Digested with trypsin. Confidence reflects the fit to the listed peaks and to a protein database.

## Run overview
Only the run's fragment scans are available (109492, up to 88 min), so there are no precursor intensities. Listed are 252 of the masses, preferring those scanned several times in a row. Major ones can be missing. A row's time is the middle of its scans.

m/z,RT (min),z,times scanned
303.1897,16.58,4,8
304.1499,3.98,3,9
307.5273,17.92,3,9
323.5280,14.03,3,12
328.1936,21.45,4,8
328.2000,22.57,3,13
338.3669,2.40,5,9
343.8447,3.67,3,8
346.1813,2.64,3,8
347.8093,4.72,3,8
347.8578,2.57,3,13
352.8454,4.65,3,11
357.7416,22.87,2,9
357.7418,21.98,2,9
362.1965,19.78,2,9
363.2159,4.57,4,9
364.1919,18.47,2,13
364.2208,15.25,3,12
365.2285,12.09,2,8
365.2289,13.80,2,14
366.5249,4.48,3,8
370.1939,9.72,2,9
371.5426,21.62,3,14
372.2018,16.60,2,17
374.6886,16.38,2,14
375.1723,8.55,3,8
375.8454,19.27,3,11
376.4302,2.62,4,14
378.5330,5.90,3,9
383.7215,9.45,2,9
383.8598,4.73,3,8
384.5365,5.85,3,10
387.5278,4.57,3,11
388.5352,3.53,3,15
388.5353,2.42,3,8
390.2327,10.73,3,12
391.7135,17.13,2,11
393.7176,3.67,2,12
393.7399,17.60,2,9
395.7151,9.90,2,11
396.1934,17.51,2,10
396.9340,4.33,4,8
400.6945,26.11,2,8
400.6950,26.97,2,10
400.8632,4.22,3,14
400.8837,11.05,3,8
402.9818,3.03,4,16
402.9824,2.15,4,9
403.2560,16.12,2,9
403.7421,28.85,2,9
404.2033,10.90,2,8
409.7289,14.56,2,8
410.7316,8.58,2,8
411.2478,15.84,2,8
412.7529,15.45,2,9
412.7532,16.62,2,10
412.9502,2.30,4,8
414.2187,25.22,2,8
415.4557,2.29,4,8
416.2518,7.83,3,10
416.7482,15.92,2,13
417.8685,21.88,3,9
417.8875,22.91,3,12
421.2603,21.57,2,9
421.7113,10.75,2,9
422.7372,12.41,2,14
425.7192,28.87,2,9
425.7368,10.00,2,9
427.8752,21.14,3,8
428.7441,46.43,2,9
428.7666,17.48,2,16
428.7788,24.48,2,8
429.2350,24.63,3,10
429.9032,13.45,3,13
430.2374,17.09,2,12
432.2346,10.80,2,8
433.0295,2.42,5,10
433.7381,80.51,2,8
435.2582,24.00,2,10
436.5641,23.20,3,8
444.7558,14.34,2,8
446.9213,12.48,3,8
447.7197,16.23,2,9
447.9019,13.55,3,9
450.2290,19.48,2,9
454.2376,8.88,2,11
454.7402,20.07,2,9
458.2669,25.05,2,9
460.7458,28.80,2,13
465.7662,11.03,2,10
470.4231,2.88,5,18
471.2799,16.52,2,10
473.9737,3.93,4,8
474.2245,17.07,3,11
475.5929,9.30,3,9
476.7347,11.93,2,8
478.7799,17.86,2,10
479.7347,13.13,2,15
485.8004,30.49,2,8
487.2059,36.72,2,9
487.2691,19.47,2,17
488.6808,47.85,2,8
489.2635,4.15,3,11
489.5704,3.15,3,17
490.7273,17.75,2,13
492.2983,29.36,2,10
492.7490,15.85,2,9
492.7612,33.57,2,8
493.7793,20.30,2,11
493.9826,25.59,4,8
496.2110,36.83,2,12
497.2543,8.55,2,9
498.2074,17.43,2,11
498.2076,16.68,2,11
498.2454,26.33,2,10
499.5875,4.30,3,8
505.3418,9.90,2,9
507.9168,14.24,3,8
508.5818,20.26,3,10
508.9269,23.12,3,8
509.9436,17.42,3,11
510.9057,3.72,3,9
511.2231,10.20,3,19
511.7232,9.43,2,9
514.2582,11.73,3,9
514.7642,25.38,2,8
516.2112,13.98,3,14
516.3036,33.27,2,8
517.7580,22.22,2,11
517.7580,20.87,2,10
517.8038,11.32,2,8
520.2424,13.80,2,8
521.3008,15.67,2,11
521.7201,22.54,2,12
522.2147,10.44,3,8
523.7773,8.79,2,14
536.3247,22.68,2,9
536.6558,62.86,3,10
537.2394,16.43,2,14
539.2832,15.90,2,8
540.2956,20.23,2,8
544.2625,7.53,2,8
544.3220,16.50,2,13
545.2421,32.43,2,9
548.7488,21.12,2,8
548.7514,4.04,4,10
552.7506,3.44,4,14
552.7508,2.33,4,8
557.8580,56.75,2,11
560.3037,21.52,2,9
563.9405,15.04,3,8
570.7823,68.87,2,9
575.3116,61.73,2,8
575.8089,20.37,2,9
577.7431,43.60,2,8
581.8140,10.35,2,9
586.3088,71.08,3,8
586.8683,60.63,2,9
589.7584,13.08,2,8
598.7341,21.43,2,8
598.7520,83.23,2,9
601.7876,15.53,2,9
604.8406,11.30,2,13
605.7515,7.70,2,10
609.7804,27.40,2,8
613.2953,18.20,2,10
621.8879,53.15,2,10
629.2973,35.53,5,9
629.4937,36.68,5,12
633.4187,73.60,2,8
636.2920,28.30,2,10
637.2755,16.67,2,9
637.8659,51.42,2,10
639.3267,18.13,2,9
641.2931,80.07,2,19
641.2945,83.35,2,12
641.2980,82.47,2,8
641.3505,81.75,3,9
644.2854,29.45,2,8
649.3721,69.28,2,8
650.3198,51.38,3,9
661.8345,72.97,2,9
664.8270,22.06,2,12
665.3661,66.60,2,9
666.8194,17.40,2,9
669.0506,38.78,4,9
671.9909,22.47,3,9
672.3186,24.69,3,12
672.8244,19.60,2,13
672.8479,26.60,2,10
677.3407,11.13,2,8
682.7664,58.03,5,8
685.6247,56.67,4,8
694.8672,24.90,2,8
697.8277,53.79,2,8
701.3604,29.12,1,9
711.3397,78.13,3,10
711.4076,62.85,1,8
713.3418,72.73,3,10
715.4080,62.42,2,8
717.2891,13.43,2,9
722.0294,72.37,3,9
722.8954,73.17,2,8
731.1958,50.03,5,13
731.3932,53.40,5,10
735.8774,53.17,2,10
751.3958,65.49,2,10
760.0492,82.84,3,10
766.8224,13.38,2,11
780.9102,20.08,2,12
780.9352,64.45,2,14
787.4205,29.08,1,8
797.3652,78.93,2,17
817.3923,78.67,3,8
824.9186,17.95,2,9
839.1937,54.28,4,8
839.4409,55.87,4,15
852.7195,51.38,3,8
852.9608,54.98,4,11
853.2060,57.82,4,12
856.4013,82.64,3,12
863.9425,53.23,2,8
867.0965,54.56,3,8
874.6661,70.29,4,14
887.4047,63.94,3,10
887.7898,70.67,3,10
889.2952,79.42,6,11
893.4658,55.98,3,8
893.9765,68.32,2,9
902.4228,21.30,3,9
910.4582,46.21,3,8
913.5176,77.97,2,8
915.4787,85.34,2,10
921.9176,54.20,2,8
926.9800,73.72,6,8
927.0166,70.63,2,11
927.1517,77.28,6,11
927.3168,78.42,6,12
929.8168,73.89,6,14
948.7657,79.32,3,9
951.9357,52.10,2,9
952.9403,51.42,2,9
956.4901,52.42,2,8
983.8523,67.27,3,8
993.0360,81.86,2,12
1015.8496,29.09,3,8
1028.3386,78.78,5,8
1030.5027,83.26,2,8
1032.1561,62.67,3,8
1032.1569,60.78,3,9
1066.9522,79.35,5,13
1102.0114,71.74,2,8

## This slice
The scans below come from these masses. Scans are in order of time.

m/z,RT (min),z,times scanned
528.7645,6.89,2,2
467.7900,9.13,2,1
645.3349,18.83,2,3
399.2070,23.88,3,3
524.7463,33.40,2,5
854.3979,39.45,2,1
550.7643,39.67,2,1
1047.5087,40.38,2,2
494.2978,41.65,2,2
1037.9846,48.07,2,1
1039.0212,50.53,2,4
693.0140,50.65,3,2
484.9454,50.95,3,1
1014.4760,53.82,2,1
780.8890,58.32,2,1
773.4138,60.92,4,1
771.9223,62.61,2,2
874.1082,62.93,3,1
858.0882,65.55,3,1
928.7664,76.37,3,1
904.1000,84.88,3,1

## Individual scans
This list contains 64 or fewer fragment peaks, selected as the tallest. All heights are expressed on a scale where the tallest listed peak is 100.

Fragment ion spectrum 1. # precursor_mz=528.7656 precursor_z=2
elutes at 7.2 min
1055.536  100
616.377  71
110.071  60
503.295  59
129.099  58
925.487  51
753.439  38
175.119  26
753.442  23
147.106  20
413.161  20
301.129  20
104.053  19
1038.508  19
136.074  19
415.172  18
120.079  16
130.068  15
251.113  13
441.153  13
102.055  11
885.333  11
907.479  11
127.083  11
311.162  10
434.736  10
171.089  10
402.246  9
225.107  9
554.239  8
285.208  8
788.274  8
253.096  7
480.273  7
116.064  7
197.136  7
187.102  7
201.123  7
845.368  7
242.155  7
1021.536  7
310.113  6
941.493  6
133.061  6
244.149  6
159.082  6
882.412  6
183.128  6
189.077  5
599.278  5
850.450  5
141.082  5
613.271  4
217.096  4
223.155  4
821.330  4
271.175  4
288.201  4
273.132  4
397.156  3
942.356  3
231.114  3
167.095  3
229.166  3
Peak identities: {"y1": 175.119, "y2": 288.201, "y3": 402.246, "y4": 503.295, "y5": 616.377, "y6": 753.439, "y7 2+": 434.736, "y8": 925.487, "b4": 441.153, "b5": 554.239, "b8": 882.412, "y2-NH3": 271.175, "y7-H2O": 850.450, "y8-H2O": 907.479, "a4": 413.161, "internal GDH": 310.113, "immonium M": 104.053, "immonium H": 110.071}
Peptide: MGDHLTNLR 99%

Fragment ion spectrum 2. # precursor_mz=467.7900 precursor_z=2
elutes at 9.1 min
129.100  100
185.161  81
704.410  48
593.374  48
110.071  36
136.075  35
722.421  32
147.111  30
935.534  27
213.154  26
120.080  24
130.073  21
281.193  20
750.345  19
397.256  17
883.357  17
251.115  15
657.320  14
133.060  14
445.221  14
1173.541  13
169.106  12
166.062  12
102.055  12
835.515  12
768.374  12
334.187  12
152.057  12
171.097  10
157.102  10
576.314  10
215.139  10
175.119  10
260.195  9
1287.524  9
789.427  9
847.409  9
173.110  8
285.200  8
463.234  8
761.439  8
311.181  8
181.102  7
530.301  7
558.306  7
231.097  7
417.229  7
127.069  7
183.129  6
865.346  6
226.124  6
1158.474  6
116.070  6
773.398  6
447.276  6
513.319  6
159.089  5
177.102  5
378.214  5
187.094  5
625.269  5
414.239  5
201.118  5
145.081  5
Peak identities: {"y1": 147.111, "y2": 260.195, "y3": 397.256, "y5": 593.374, "y6": 722.421, "y7": 835.515, "y1-H2O": 129.100, "y6-H2O": 704.410, "a2": 185.161, "internal PVH": 334.187, "immonium E": 102.055, "immonium H": 110.071}
Peptide: VIEPVHIK 99%

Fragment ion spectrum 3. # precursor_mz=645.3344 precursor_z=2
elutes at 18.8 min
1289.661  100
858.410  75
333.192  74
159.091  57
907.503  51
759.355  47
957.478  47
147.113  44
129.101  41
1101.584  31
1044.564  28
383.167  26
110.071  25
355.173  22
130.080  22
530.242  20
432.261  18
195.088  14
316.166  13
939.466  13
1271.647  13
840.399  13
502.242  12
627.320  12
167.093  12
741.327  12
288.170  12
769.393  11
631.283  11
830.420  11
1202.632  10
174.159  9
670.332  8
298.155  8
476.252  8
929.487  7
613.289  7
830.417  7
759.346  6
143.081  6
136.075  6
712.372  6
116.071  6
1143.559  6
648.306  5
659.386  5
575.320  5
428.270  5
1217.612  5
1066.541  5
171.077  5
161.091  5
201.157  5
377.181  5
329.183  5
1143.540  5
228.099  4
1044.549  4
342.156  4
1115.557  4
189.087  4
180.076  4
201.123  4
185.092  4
Peak identities: {"y1": 147.113, "y2": 333.192, "y3": 432.261, "y5": 659.386, "y7": 907.503, "y8": 1044.564, "y9": 1101.584, "y10": 1202.632, "b2": 189.087, "b4": 383.167, "b6": 631.283, "b7": 759.346, "b8": 858.410, "b9": 957.478, "b10": 1143.559, "y1-H2O": 129.101, "y2-NH3": 316.166, "b2-H2O": 171.077, "b3-H2O": 228.099, "b7-H2O": 741.327, "b8-H2O": 840.399, "b9-H2O": 939.466, "a2": 161.091, "a4": 355.173, "a8": 830.417, "a9": 929.487, "a10": 1115.557, "parent": 1289.661, "internal GH-CO": 167.093, "internal GH": 195.088, "internal TQV": 329.183, "internal GHF": 342.156, "internal FTQ": 377.181, "internal FTQV": 476.252, "immonium H": 110.071, "immonium W": 159.091}
Peptide: STGHFTQVVWK 99%

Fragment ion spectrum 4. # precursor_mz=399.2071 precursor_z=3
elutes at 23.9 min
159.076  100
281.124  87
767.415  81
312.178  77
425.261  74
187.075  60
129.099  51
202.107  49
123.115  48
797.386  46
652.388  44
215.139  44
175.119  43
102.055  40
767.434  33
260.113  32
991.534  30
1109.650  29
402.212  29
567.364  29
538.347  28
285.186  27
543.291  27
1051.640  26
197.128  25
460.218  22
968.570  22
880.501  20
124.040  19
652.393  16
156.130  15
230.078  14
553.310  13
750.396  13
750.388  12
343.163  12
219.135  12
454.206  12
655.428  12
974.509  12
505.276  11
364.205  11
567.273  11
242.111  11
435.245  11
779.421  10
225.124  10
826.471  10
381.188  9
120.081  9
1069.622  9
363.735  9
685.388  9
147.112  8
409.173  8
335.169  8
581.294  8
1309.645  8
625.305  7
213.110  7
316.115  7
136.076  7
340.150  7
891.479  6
Peak identities: {"y1": 175.119, "y2": 312.178, "y3": 425.261, "y4": 538.347, "y5": 652.388, "y6": 767.415, "y7": 880.501, "y8 2+": 505.276, "b3": 316.115, "y6-NH3": 750.388, "y8-H2O": 991.534, "a2": 159.076, "internal LDN": 343.163, "immonium E": 102.055}
Peptide: GEELDNLIHR 99%

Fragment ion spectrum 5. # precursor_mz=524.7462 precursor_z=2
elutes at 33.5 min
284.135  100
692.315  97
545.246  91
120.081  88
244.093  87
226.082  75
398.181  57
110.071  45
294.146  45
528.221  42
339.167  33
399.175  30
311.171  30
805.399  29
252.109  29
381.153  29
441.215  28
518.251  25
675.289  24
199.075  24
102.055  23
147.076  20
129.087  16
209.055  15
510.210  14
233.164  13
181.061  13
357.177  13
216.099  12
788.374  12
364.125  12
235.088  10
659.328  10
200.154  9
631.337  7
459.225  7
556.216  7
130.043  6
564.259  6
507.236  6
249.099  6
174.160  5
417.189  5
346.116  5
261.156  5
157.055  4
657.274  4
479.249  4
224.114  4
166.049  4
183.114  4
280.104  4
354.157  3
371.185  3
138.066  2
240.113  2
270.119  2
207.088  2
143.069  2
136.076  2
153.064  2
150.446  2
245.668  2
Peak identities: {"y1": 147.076, "y2": 284.135, "y3": 398.181, "y4": 545.246, "y5": 692.315, "y6": 805.399, "b2": 244.093, "b3": 357.177, "y3-NH3": 381.153, "y4-NH3": 528.221, "y5-NH3": 675.289, "y6-NH3": 788.374, "b2-H2O": 226.082, "b3-H2O": 339.167, "a1": 102.055, "a2": 216.099, "internal NH-CO": 224.114, "internal NH": 252.109, "internal FNH": 399.175, "immonium H": 110.071, "immonium F": 120.081}
Peptide: ENLFFNHQ 99%

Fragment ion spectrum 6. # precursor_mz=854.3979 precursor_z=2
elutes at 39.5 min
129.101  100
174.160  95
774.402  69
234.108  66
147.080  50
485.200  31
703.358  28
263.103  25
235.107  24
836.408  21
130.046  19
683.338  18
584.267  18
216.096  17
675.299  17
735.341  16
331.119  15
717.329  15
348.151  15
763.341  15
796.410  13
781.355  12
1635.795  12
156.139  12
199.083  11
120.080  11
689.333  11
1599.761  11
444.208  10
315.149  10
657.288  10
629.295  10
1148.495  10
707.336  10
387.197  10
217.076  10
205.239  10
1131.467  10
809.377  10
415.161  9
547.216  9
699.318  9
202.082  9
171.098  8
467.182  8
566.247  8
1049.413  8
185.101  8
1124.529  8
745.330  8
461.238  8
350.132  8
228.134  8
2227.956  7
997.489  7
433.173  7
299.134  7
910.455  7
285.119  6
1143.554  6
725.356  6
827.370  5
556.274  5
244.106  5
Peak identities: {"y2": 234.108, "y3": 348.151, "y4": 461.238, "y7": 774.402, "y11": 1143.554, "b2": 263.103, "b3": 350.132, "b10": 1049.413, "b11": 1148.495, "y2-H2O": 216.096, "y3-NH3": 331.119, "y4-NH3": 444.208, "b4-H2O": 433.173, "b5-H2O": 547.216, "b11-NH3": 1131.467, "a2": 235.107, "internal PNS": 299.134, "internal PNSAD": 485.200, "internal PNSADV": 584.267, "immonium F": 120.080}
Peptide: DFSTNPNSADVVLNSQ 99%

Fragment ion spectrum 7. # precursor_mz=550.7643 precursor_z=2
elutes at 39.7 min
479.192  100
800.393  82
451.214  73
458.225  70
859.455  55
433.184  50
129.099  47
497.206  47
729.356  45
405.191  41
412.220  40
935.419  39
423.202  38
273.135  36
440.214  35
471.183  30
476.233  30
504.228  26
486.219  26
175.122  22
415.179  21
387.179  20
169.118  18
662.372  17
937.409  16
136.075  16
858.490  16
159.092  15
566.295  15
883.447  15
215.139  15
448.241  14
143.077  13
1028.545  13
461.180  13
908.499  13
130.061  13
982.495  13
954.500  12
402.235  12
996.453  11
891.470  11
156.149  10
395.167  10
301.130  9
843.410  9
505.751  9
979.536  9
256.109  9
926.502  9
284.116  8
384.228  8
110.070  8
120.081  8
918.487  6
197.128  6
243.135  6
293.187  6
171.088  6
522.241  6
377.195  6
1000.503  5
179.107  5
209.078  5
Peak identities: {"y1": 175.122, "y4": 566.295, "y5": 729.356, "y6": 800.393, "b2": 301.130, "a2": 273.135, "immonium Y": 136.075, "immonium W": 159.092}
Peptide: NWAYDYLR 95%

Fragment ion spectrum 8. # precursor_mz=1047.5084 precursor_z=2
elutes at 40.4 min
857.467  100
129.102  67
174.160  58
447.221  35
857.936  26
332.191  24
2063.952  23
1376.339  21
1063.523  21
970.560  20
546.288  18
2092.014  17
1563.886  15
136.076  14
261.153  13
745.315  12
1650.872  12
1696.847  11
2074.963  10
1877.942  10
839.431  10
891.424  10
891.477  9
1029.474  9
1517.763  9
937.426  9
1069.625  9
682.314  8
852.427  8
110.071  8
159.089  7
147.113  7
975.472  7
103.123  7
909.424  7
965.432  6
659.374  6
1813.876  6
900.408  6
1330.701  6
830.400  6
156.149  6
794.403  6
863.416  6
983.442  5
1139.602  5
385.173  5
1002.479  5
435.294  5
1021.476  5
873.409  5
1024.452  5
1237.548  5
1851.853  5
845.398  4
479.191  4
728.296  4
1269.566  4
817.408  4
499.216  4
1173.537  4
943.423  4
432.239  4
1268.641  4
Peak identities: {"y1": 147.113, "y3": 261.153, "y4": 332.191, "y5": 447.221, "y6": 546.288, "y7": 659.374, "y9": 857.467, "y10": 970.560, "y11": 1069.625, "y13": 1330.701, "y17 2+": 857.936, "y18": 1877.942, "b11": 1237.548, "y1-H2O": 129.102, "y17-CH4SO": 1650.872, "y17-H2O": 1696.847, "b11-CH4SO": 1173.537, "internal PGTE": 385.173, "internal PGTEN": 499.216, "immonium Y": 136.076}
Peptide: TDYPGTENM[+15.9949]VIPTIVN[+0.9840]AGGK 90%; or TDYP[+15.9949]GTENMVIPTIVN[+0.9840]AGGK 5%

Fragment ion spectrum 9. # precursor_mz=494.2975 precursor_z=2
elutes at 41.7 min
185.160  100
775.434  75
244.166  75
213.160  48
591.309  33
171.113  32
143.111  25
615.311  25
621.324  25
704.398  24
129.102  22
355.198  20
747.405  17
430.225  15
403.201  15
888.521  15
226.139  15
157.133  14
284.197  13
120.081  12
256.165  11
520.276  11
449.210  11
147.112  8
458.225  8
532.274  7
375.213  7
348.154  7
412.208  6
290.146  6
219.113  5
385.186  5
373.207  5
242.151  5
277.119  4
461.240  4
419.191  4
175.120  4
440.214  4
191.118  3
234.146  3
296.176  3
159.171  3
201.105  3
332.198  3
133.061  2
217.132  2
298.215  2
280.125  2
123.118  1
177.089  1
Peak identities: {"y1": 147.112, "y2": 244.166, "y3": 373.207, "y4": 520.276, "y5": 591.309, "y6": 704.398, "y7": 775.434, "y8": 888.521, "b2": 213.160, "b3": 284.197, "y1-H2O": 129.102, "y3-H2O": 355.198, "internal AF-CO": 191.118, "internal AF": 219.113, "internal ALA": 256.165, "internal FE": 277.119, "internal LAF": 332.198, "internal AFE": 348.154, "internal LAFE": 461.240, "immonium F": 120.081}
Peptide: VLALAFEPK 99%

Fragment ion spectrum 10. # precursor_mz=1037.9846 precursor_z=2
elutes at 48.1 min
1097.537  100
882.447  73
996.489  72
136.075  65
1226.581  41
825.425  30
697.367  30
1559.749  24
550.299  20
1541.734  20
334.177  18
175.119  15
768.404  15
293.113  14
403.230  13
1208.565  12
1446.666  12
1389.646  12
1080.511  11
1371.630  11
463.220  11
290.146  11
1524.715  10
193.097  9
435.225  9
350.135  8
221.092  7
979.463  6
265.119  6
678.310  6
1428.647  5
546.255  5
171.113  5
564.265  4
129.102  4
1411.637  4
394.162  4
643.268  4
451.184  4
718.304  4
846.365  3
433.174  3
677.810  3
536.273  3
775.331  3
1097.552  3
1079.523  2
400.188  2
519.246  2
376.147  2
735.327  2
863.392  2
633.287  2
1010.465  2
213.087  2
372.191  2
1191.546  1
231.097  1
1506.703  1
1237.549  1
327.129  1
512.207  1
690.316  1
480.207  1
Peak identities: {"y1": 175.119, "y3": 403.230, "y4": 550.299, "y8": 996.489, "y10": 1226.581, "b4": 519.246, "b6": 735.327, "y8-NH3": 979.463, "y10-H2O": 1208.565, "b12-CH4SO": 1389.646}
Peptide: EFEIDTLTEVM[+15.9949]EAFVER selected as M+1 35%; or EFEIDTLETVM[+15.9949]EAFVER selected as M+1 15%; or anything else 50%

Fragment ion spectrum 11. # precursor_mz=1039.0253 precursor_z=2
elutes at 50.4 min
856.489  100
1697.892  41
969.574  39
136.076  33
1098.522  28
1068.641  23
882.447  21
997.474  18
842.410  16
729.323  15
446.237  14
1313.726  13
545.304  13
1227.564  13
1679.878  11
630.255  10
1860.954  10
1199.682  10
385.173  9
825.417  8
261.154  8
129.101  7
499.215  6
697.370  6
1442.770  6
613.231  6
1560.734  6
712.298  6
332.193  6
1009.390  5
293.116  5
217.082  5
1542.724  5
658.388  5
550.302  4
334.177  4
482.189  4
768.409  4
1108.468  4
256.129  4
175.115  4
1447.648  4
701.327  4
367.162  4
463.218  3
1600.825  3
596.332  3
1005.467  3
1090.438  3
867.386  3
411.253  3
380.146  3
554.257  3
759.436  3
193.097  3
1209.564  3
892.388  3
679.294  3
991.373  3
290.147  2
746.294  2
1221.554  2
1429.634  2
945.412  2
Compared with scan 8, the neutral mass is about 16.97 Da lighter. Recurring here: scan 8's y3 and y4. Moved by the same mass: scan 8's y13 to 1313.726, y18 to 1860.954.
Peak identities: {"y3": 261.154, "y4": 332.193, "y5": 446.237, "y6": 545.304, "y7": 658.388, "y8": 759.436, "y9": 856.489, "y10": 969.574, "y11": 1068.641, "y12": 1199.682, "y13": 1313.726, "y14": 1442.770, "y16": 1600.825, "y17": 1697.892, "y18": 1860.954, "b2": 217.082, "b3": 380.146, "b9": 1009.390, "b10": 1108.468, "b11": 1221.554, "y1-H2O": 129.101, "y17-H2O": 1679.878, "b7-H2O": 746.294, "internal PGT": 256.129, "internal PGTE": 385.173, "internal PGTEN": 499.215, "internal PGTENM": 630.255, "immonium Y": 136.076}
Peptide: TDYPGTENMVIPTIVNAGGK 90%

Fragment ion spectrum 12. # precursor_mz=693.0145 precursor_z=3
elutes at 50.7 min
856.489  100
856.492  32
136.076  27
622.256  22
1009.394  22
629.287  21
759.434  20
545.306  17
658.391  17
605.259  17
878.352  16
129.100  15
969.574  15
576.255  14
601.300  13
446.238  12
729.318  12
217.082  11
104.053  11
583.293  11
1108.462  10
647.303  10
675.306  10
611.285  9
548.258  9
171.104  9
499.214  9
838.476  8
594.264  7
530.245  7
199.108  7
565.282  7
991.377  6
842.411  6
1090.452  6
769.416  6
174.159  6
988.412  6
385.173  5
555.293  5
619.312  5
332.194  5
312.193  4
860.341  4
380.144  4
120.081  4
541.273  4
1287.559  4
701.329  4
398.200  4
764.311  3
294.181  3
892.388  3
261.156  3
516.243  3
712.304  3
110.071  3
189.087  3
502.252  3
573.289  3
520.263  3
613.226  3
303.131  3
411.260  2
The same neutral mass as scan 11, in a different charge state and at about the same time. The peaks in common include that scan's y3, y4, y5, y6, y7, y8, y9 and y10.
Peak identities: {"y3": 261.156, "y4": 332.194, "y5": 446.238, "y6": 545.306, "y7": 658.391, "y8": 759.434, "y9": 856.489, "y10": 969.574, "b2": 217.082, "b3": 380.144, "b7": 764.311, "b8": 878.352, "b9": 1009.394, "b10": 1108.462, "y9-H2O": 838.476, "b8-H2O": 860.341, "b9-H2O": 991.377, "b10-H2O": 1090.452, "a2": 189.087, "internal PT": 199.108, "internal IPT-H2O": 294.181, "internal IPT": 312.193, "internal PGTE": 385.173, "internal VIPT": 411.260, "internal PGTEN": 499.214, "immonium M": 104.053, "immonium Y": 136.076}
Peptide: TDYPGTENMVIPTIVNAGGK 99%

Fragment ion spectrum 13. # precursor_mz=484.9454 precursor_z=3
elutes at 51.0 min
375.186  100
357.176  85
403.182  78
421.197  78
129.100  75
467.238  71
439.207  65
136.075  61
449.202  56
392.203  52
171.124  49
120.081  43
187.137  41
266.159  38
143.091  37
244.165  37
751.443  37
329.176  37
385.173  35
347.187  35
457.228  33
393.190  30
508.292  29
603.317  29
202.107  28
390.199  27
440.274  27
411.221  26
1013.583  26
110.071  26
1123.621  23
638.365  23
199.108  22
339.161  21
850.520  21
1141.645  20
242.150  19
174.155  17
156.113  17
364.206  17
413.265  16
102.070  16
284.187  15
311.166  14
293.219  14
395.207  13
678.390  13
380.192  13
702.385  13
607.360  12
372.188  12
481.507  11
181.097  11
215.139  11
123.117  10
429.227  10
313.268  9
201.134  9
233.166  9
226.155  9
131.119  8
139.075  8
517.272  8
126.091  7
Peak identities: {"y2": 244.165, "y5": 638.365, "y6": 751.443, "y7": 850.520, "y8": 1013.583, "y9": 1141.645, "y11 2+": 678.390, "b2": 199.108, "b5": 603.317, "b6": 702.385, "y2-H2O": 226.155, "y9-H2O": 1123.621, "b2-H2O": 181.097, "internal LEH": 380.192, "internal EHK": 395.207, "internal LEHK": 508.292, "immonium H": 110.071, "immonium Y": 136.075}
Peptide: PTIQYVLEHKPK 99%

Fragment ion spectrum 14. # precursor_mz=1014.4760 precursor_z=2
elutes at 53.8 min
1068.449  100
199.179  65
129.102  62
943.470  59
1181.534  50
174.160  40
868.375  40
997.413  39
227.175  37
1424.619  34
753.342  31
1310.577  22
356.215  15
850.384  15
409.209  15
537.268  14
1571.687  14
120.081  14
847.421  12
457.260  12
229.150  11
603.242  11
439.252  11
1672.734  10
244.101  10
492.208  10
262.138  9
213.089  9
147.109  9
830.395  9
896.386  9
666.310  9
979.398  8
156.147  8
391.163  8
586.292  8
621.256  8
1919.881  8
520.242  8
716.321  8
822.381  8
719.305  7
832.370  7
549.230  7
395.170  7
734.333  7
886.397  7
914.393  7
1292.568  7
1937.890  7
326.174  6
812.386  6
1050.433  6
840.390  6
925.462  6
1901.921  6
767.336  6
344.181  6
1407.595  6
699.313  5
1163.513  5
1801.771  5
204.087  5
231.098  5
Peak identities: {"y2": 262.138, "y3": 409.209, "y4": 537.268, "y5": 666.310, "y6": 753.342, "y7": 868.375, "y8": 997.413, "y9": 1068.449, "y10": 1181.534, "y11": 1310.577, "y12": 1424.619, "y13": 1571.687, "y14": 1672.734, "y15": 1801.771, "b2": 227.175, "b3": 356.215, "b7": 847.421, "y1-H2O": 129.102, "y4-NH3": 520.242, "y8-H2O": 979.398, "y9-H2O": 1050.433, "y10-H2O": 1163.513, "y11-H2O": 1292.568, "y12-NH3": 1407.595, "b4-H2O": 439.252, "b7-NH3": 830.395, "b8-NH3": 943.470, "a2": 199.179, "internal ET-H2O": 213.089, "internal ET": 231.098, "internal IET": 344.181, "internal FNE": 391.163, "internal ETFN": 492.208, "immonium F": 120.081}
Peptide: LIETFNEIAEDSEQFDK 99%

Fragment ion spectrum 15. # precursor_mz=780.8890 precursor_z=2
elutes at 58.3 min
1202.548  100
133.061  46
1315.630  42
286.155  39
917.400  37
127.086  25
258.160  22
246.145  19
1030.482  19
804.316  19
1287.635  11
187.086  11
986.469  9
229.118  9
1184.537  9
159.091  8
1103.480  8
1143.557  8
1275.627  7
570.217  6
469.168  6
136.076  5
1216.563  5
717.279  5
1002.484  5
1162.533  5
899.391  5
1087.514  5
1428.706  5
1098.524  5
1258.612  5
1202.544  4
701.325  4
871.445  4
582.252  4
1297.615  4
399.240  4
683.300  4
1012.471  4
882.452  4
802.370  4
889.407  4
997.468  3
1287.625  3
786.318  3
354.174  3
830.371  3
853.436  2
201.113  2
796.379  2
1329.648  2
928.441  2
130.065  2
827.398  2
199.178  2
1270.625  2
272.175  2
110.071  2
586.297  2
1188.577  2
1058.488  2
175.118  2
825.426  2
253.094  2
Peak identities: {"y1": 133.061, "y2": 246.145, "y7": 827.398, "y8": 928.441, "y10": 1162.533, "y11": 1275.627, "b2": 286.155, "b3": 399.240, "b7": 871.445, "b8": 986.469, "b9": 1087.514, "b10": 1202.548, "b11": 1315.630, "b12": 1428.706, "y2-NH3": 229.118, "y9-NH3": 1058.488, "y11-NH3": 1258.612, "b7-H2O": 853.436, "b10-H2O": 1184.537, "b11-H2O": 1297.615, "a2": 258.160, "a11": 1287.635, "internal HD": 253.094, "internal HDTD": 469.168, "immonium H": 110.071, "immonium W": 159.091}
Peptide: VWLSFTHDTDILN 95%; or VWLSFTHDTDIIN 5%

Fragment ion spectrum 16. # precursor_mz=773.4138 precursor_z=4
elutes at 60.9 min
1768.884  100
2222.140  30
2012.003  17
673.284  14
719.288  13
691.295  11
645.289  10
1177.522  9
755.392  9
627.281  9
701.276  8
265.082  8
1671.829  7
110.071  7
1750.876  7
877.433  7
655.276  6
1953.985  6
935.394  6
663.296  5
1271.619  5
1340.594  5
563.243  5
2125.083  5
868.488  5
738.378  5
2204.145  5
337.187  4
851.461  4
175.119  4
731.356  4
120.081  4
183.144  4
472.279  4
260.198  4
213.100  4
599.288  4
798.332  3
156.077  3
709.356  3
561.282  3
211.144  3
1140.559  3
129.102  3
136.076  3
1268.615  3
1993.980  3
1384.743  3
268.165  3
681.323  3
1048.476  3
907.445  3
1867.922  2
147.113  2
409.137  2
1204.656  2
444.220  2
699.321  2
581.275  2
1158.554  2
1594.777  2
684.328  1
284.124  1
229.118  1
Peak identities: {"y1": 175.119, "y4": 444.220, "y10": 1158.554, "y15": 1671.829, "y16": 1768.884, "y19": 2012.003, "y20": 2125.083, "y21": 2222.140, "b9": 868.488, "y16-H2O": 1750.876, "y19-H2O": 1993.980, "y21-H2O": 2204.145, "b8-NH3": 738.378, "b9-NH3": 851.461, "internal LP": 211.144, "internal VE": 229.118, "internal PLG": 268.165, "internal PEG": 284.124}
Peptide: ASLNVGNVLPLGSVPEGTIISNVEERPGDR selected as M+1 90%

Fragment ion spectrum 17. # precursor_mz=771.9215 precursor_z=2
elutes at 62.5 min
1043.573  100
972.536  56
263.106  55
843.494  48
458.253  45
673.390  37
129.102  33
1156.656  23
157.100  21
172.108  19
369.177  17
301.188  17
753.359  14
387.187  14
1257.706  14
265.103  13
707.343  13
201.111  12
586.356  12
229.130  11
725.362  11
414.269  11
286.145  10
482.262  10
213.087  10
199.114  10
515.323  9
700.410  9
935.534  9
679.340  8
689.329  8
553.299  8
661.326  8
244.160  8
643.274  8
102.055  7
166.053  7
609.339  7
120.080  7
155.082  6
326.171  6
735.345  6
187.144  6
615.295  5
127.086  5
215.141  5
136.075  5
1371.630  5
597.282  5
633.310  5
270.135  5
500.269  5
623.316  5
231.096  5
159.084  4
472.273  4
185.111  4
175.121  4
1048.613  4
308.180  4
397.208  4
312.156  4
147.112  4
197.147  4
Peak identities: {"y1": 147.112, "y3": 301.188, "y4": 414.269, "y5": 515.323, "y6": 586.356, "y7": 673.390, "y9": 843.494, "y10": 972.536, "y11": 1043.573, "y12": 1156.656, "y13": 1257.706, "b4": 387.187, "b5": 500.269, "b4-H2O": 369.177, "b5-H2O": 482.262, "b6-H2O": 553.299, "a2": 129.102, "a5": 472.273, "internal GP-CO": 127.086, "internal GP": 155.082, "internal TL-CO": 187.144, "internal ET-H2O": 213.087, "internal TL": 215.141, "internal ET": 231.096, "immonium E": 102.055}
Peptide: GVETLAEAVSATLGPK 99%

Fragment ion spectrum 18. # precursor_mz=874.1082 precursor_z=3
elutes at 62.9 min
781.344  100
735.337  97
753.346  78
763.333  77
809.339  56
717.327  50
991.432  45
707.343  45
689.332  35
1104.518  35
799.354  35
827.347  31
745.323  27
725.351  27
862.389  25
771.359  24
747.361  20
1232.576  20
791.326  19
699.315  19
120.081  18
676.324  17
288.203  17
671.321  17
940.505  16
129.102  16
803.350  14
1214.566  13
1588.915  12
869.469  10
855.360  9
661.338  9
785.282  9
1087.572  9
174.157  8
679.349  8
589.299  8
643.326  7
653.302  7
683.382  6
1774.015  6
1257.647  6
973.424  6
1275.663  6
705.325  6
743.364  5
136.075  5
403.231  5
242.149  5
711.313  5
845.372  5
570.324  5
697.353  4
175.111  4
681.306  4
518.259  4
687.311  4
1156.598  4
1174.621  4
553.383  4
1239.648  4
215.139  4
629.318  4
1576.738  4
Peak identities: {"y2": 288.203, "y3": 403.231, "y4": 518.259, "y5": 589.299, "y6": 676.324, "y7": 747.361, "y8": 862.389, "y9": 991.432, "y10": 1104.518, "y11": 1232.576, "b6": 570.324, "b9": 869.469, "b10": 940.505, "b11": 1087.572, "b12": 1174.621, "b13": 1275.663, "y8-NH3": 845.372, "y9-H2O": 973.424, "y11-H2O": 1214.566, "b12-H2O": 1156.598, "b13-H2O": 1257.647, "b13-H2O 2+": 629.318, "immonium F": 120.081}
Peptide: AKVEAALADAFSTLQIEDASADDLR 99%

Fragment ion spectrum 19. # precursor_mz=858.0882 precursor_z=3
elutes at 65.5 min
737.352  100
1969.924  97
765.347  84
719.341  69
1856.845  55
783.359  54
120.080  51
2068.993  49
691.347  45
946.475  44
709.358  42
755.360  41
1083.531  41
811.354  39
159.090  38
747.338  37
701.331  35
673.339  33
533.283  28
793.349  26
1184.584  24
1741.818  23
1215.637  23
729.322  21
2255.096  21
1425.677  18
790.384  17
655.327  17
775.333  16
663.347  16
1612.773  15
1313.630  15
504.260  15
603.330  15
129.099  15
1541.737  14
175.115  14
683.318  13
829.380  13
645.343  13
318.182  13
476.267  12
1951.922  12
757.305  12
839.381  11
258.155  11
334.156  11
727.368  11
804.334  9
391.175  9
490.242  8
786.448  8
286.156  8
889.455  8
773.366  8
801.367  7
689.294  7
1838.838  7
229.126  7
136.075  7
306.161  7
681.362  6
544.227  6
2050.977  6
Peak identities: {"y4": 533.283, "y6": 790.384, "y7": 889.455, "y8": 946.475, "y9": 1083.531, "y10": 1184.584, "y11": 1313.630, "y13": 1541.737, "y14": 1612.773, "y15": 1741.818, "y16": 1856.845, "y17": 1969.924, "y18": 2068.993, "b3": 318.182, "b4": 504.260, "b5": 603.330, "y6-NH3": 773.366, "y16-H2O": 1838.838, "y17-H2O": 1951.922, "y18-H2O": 2050.977, "a4": 476.267, "internal GFW": 391.175, "internal GFWV": 490.242, "immonium F": 120.080, "immonium W": 159.090}
Peptide: LGFWVIDEADLETHGVQEPFNR 99%

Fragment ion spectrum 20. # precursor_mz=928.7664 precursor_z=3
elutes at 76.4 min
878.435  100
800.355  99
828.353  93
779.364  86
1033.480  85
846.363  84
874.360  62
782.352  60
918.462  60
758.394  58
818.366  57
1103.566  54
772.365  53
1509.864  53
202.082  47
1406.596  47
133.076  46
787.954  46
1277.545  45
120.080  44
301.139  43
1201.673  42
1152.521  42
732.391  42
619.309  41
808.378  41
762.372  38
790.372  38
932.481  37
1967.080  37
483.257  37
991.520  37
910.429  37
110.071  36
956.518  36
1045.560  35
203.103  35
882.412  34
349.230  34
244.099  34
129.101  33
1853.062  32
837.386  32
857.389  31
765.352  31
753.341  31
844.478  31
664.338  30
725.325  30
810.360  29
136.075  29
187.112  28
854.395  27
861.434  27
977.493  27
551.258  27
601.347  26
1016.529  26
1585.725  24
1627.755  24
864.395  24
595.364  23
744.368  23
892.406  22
Peak identities: {"y5": 619.309, "y6": 732.391, "y7": 861.434, "y8": 918.462, "y9": 1033.480, "y11": 1277.545, "y12": 1406.596, "b6": 725.325, "b10": 1152.521, "y14-NH3 2+": 808.378, "immonium F": 120.080}
Peptide: LSDDFFIANELIEDEN[+0.9840]GELTEVDR 90%

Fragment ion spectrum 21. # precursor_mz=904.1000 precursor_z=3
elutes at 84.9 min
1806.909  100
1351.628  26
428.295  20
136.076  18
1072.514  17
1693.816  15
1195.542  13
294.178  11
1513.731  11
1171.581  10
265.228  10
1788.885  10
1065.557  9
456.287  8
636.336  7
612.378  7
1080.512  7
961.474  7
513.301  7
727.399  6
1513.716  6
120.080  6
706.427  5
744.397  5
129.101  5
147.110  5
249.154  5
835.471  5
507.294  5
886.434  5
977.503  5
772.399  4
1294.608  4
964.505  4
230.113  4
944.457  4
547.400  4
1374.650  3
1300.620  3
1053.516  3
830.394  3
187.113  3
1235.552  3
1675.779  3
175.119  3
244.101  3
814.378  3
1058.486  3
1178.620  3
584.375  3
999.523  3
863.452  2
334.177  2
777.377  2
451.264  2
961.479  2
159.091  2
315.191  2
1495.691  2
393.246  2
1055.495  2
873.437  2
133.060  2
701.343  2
Peak identities: {"y1": 175.119, "y3": 451.264, "y6": 706.427, "y7": 835.471, "y8": 964.505, "y9": 1065.557, "y10": 1178.620, "b2": 230.113, "immonium F": 120.080, "immonium Y": 136.076, "immonium W": 159.091}
Peptide: TQFSWQYYYYTLTEEGVVYLR selected as M+1 90%

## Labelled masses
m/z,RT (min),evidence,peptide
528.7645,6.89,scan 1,MGDHLTNLR
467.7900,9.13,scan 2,VIEPVHIK
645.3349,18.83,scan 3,STGHFTQVVWK
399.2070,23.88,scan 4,GEELDNLIHR
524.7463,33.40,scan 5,ENLFFNHQ
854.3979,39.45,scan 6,DFSTNPNSADVVLNSQ
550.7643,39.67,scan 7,NWAYDYLR
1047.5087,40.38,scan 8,TDYPGTENM[+15.9949]VIPTIVN[+0.9840]AGGK (site uncertain)
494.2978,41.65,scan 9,VLALAFEPK
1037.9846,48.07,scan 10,EFEIDTLTEVM[+15.9949]EAFVER selected as M+1 (only a guess)
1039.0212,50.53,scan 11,TDYPGTENMVIPTIVNAGGK
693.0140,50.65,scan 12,TDYPGTENMVIPTIVNAGGK
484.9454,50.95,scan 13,PTIQYVLEHKPK
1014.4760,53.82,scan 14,LIETFNEIAEDSEQFDK
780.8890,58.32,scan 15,VWLSFTHDTDILN
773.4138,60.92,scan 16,ASLNVGNVLPLGSVPEGTIISNVEERPGDR selected as M+1
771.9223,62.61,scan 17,GVETLAEAVSATLGPK
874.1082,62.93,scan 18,AKVEAALADAFSTLQIEDASADDLR
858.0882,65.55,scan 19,LGFWVIDEADLETHGVQEPFNR
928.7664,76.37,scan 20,LSDDFFIANELIEDEN[+0.9840]GELTEVDR
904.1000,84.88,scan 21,TQFSWQYYYYTLTEEGVVYLR selected as M+1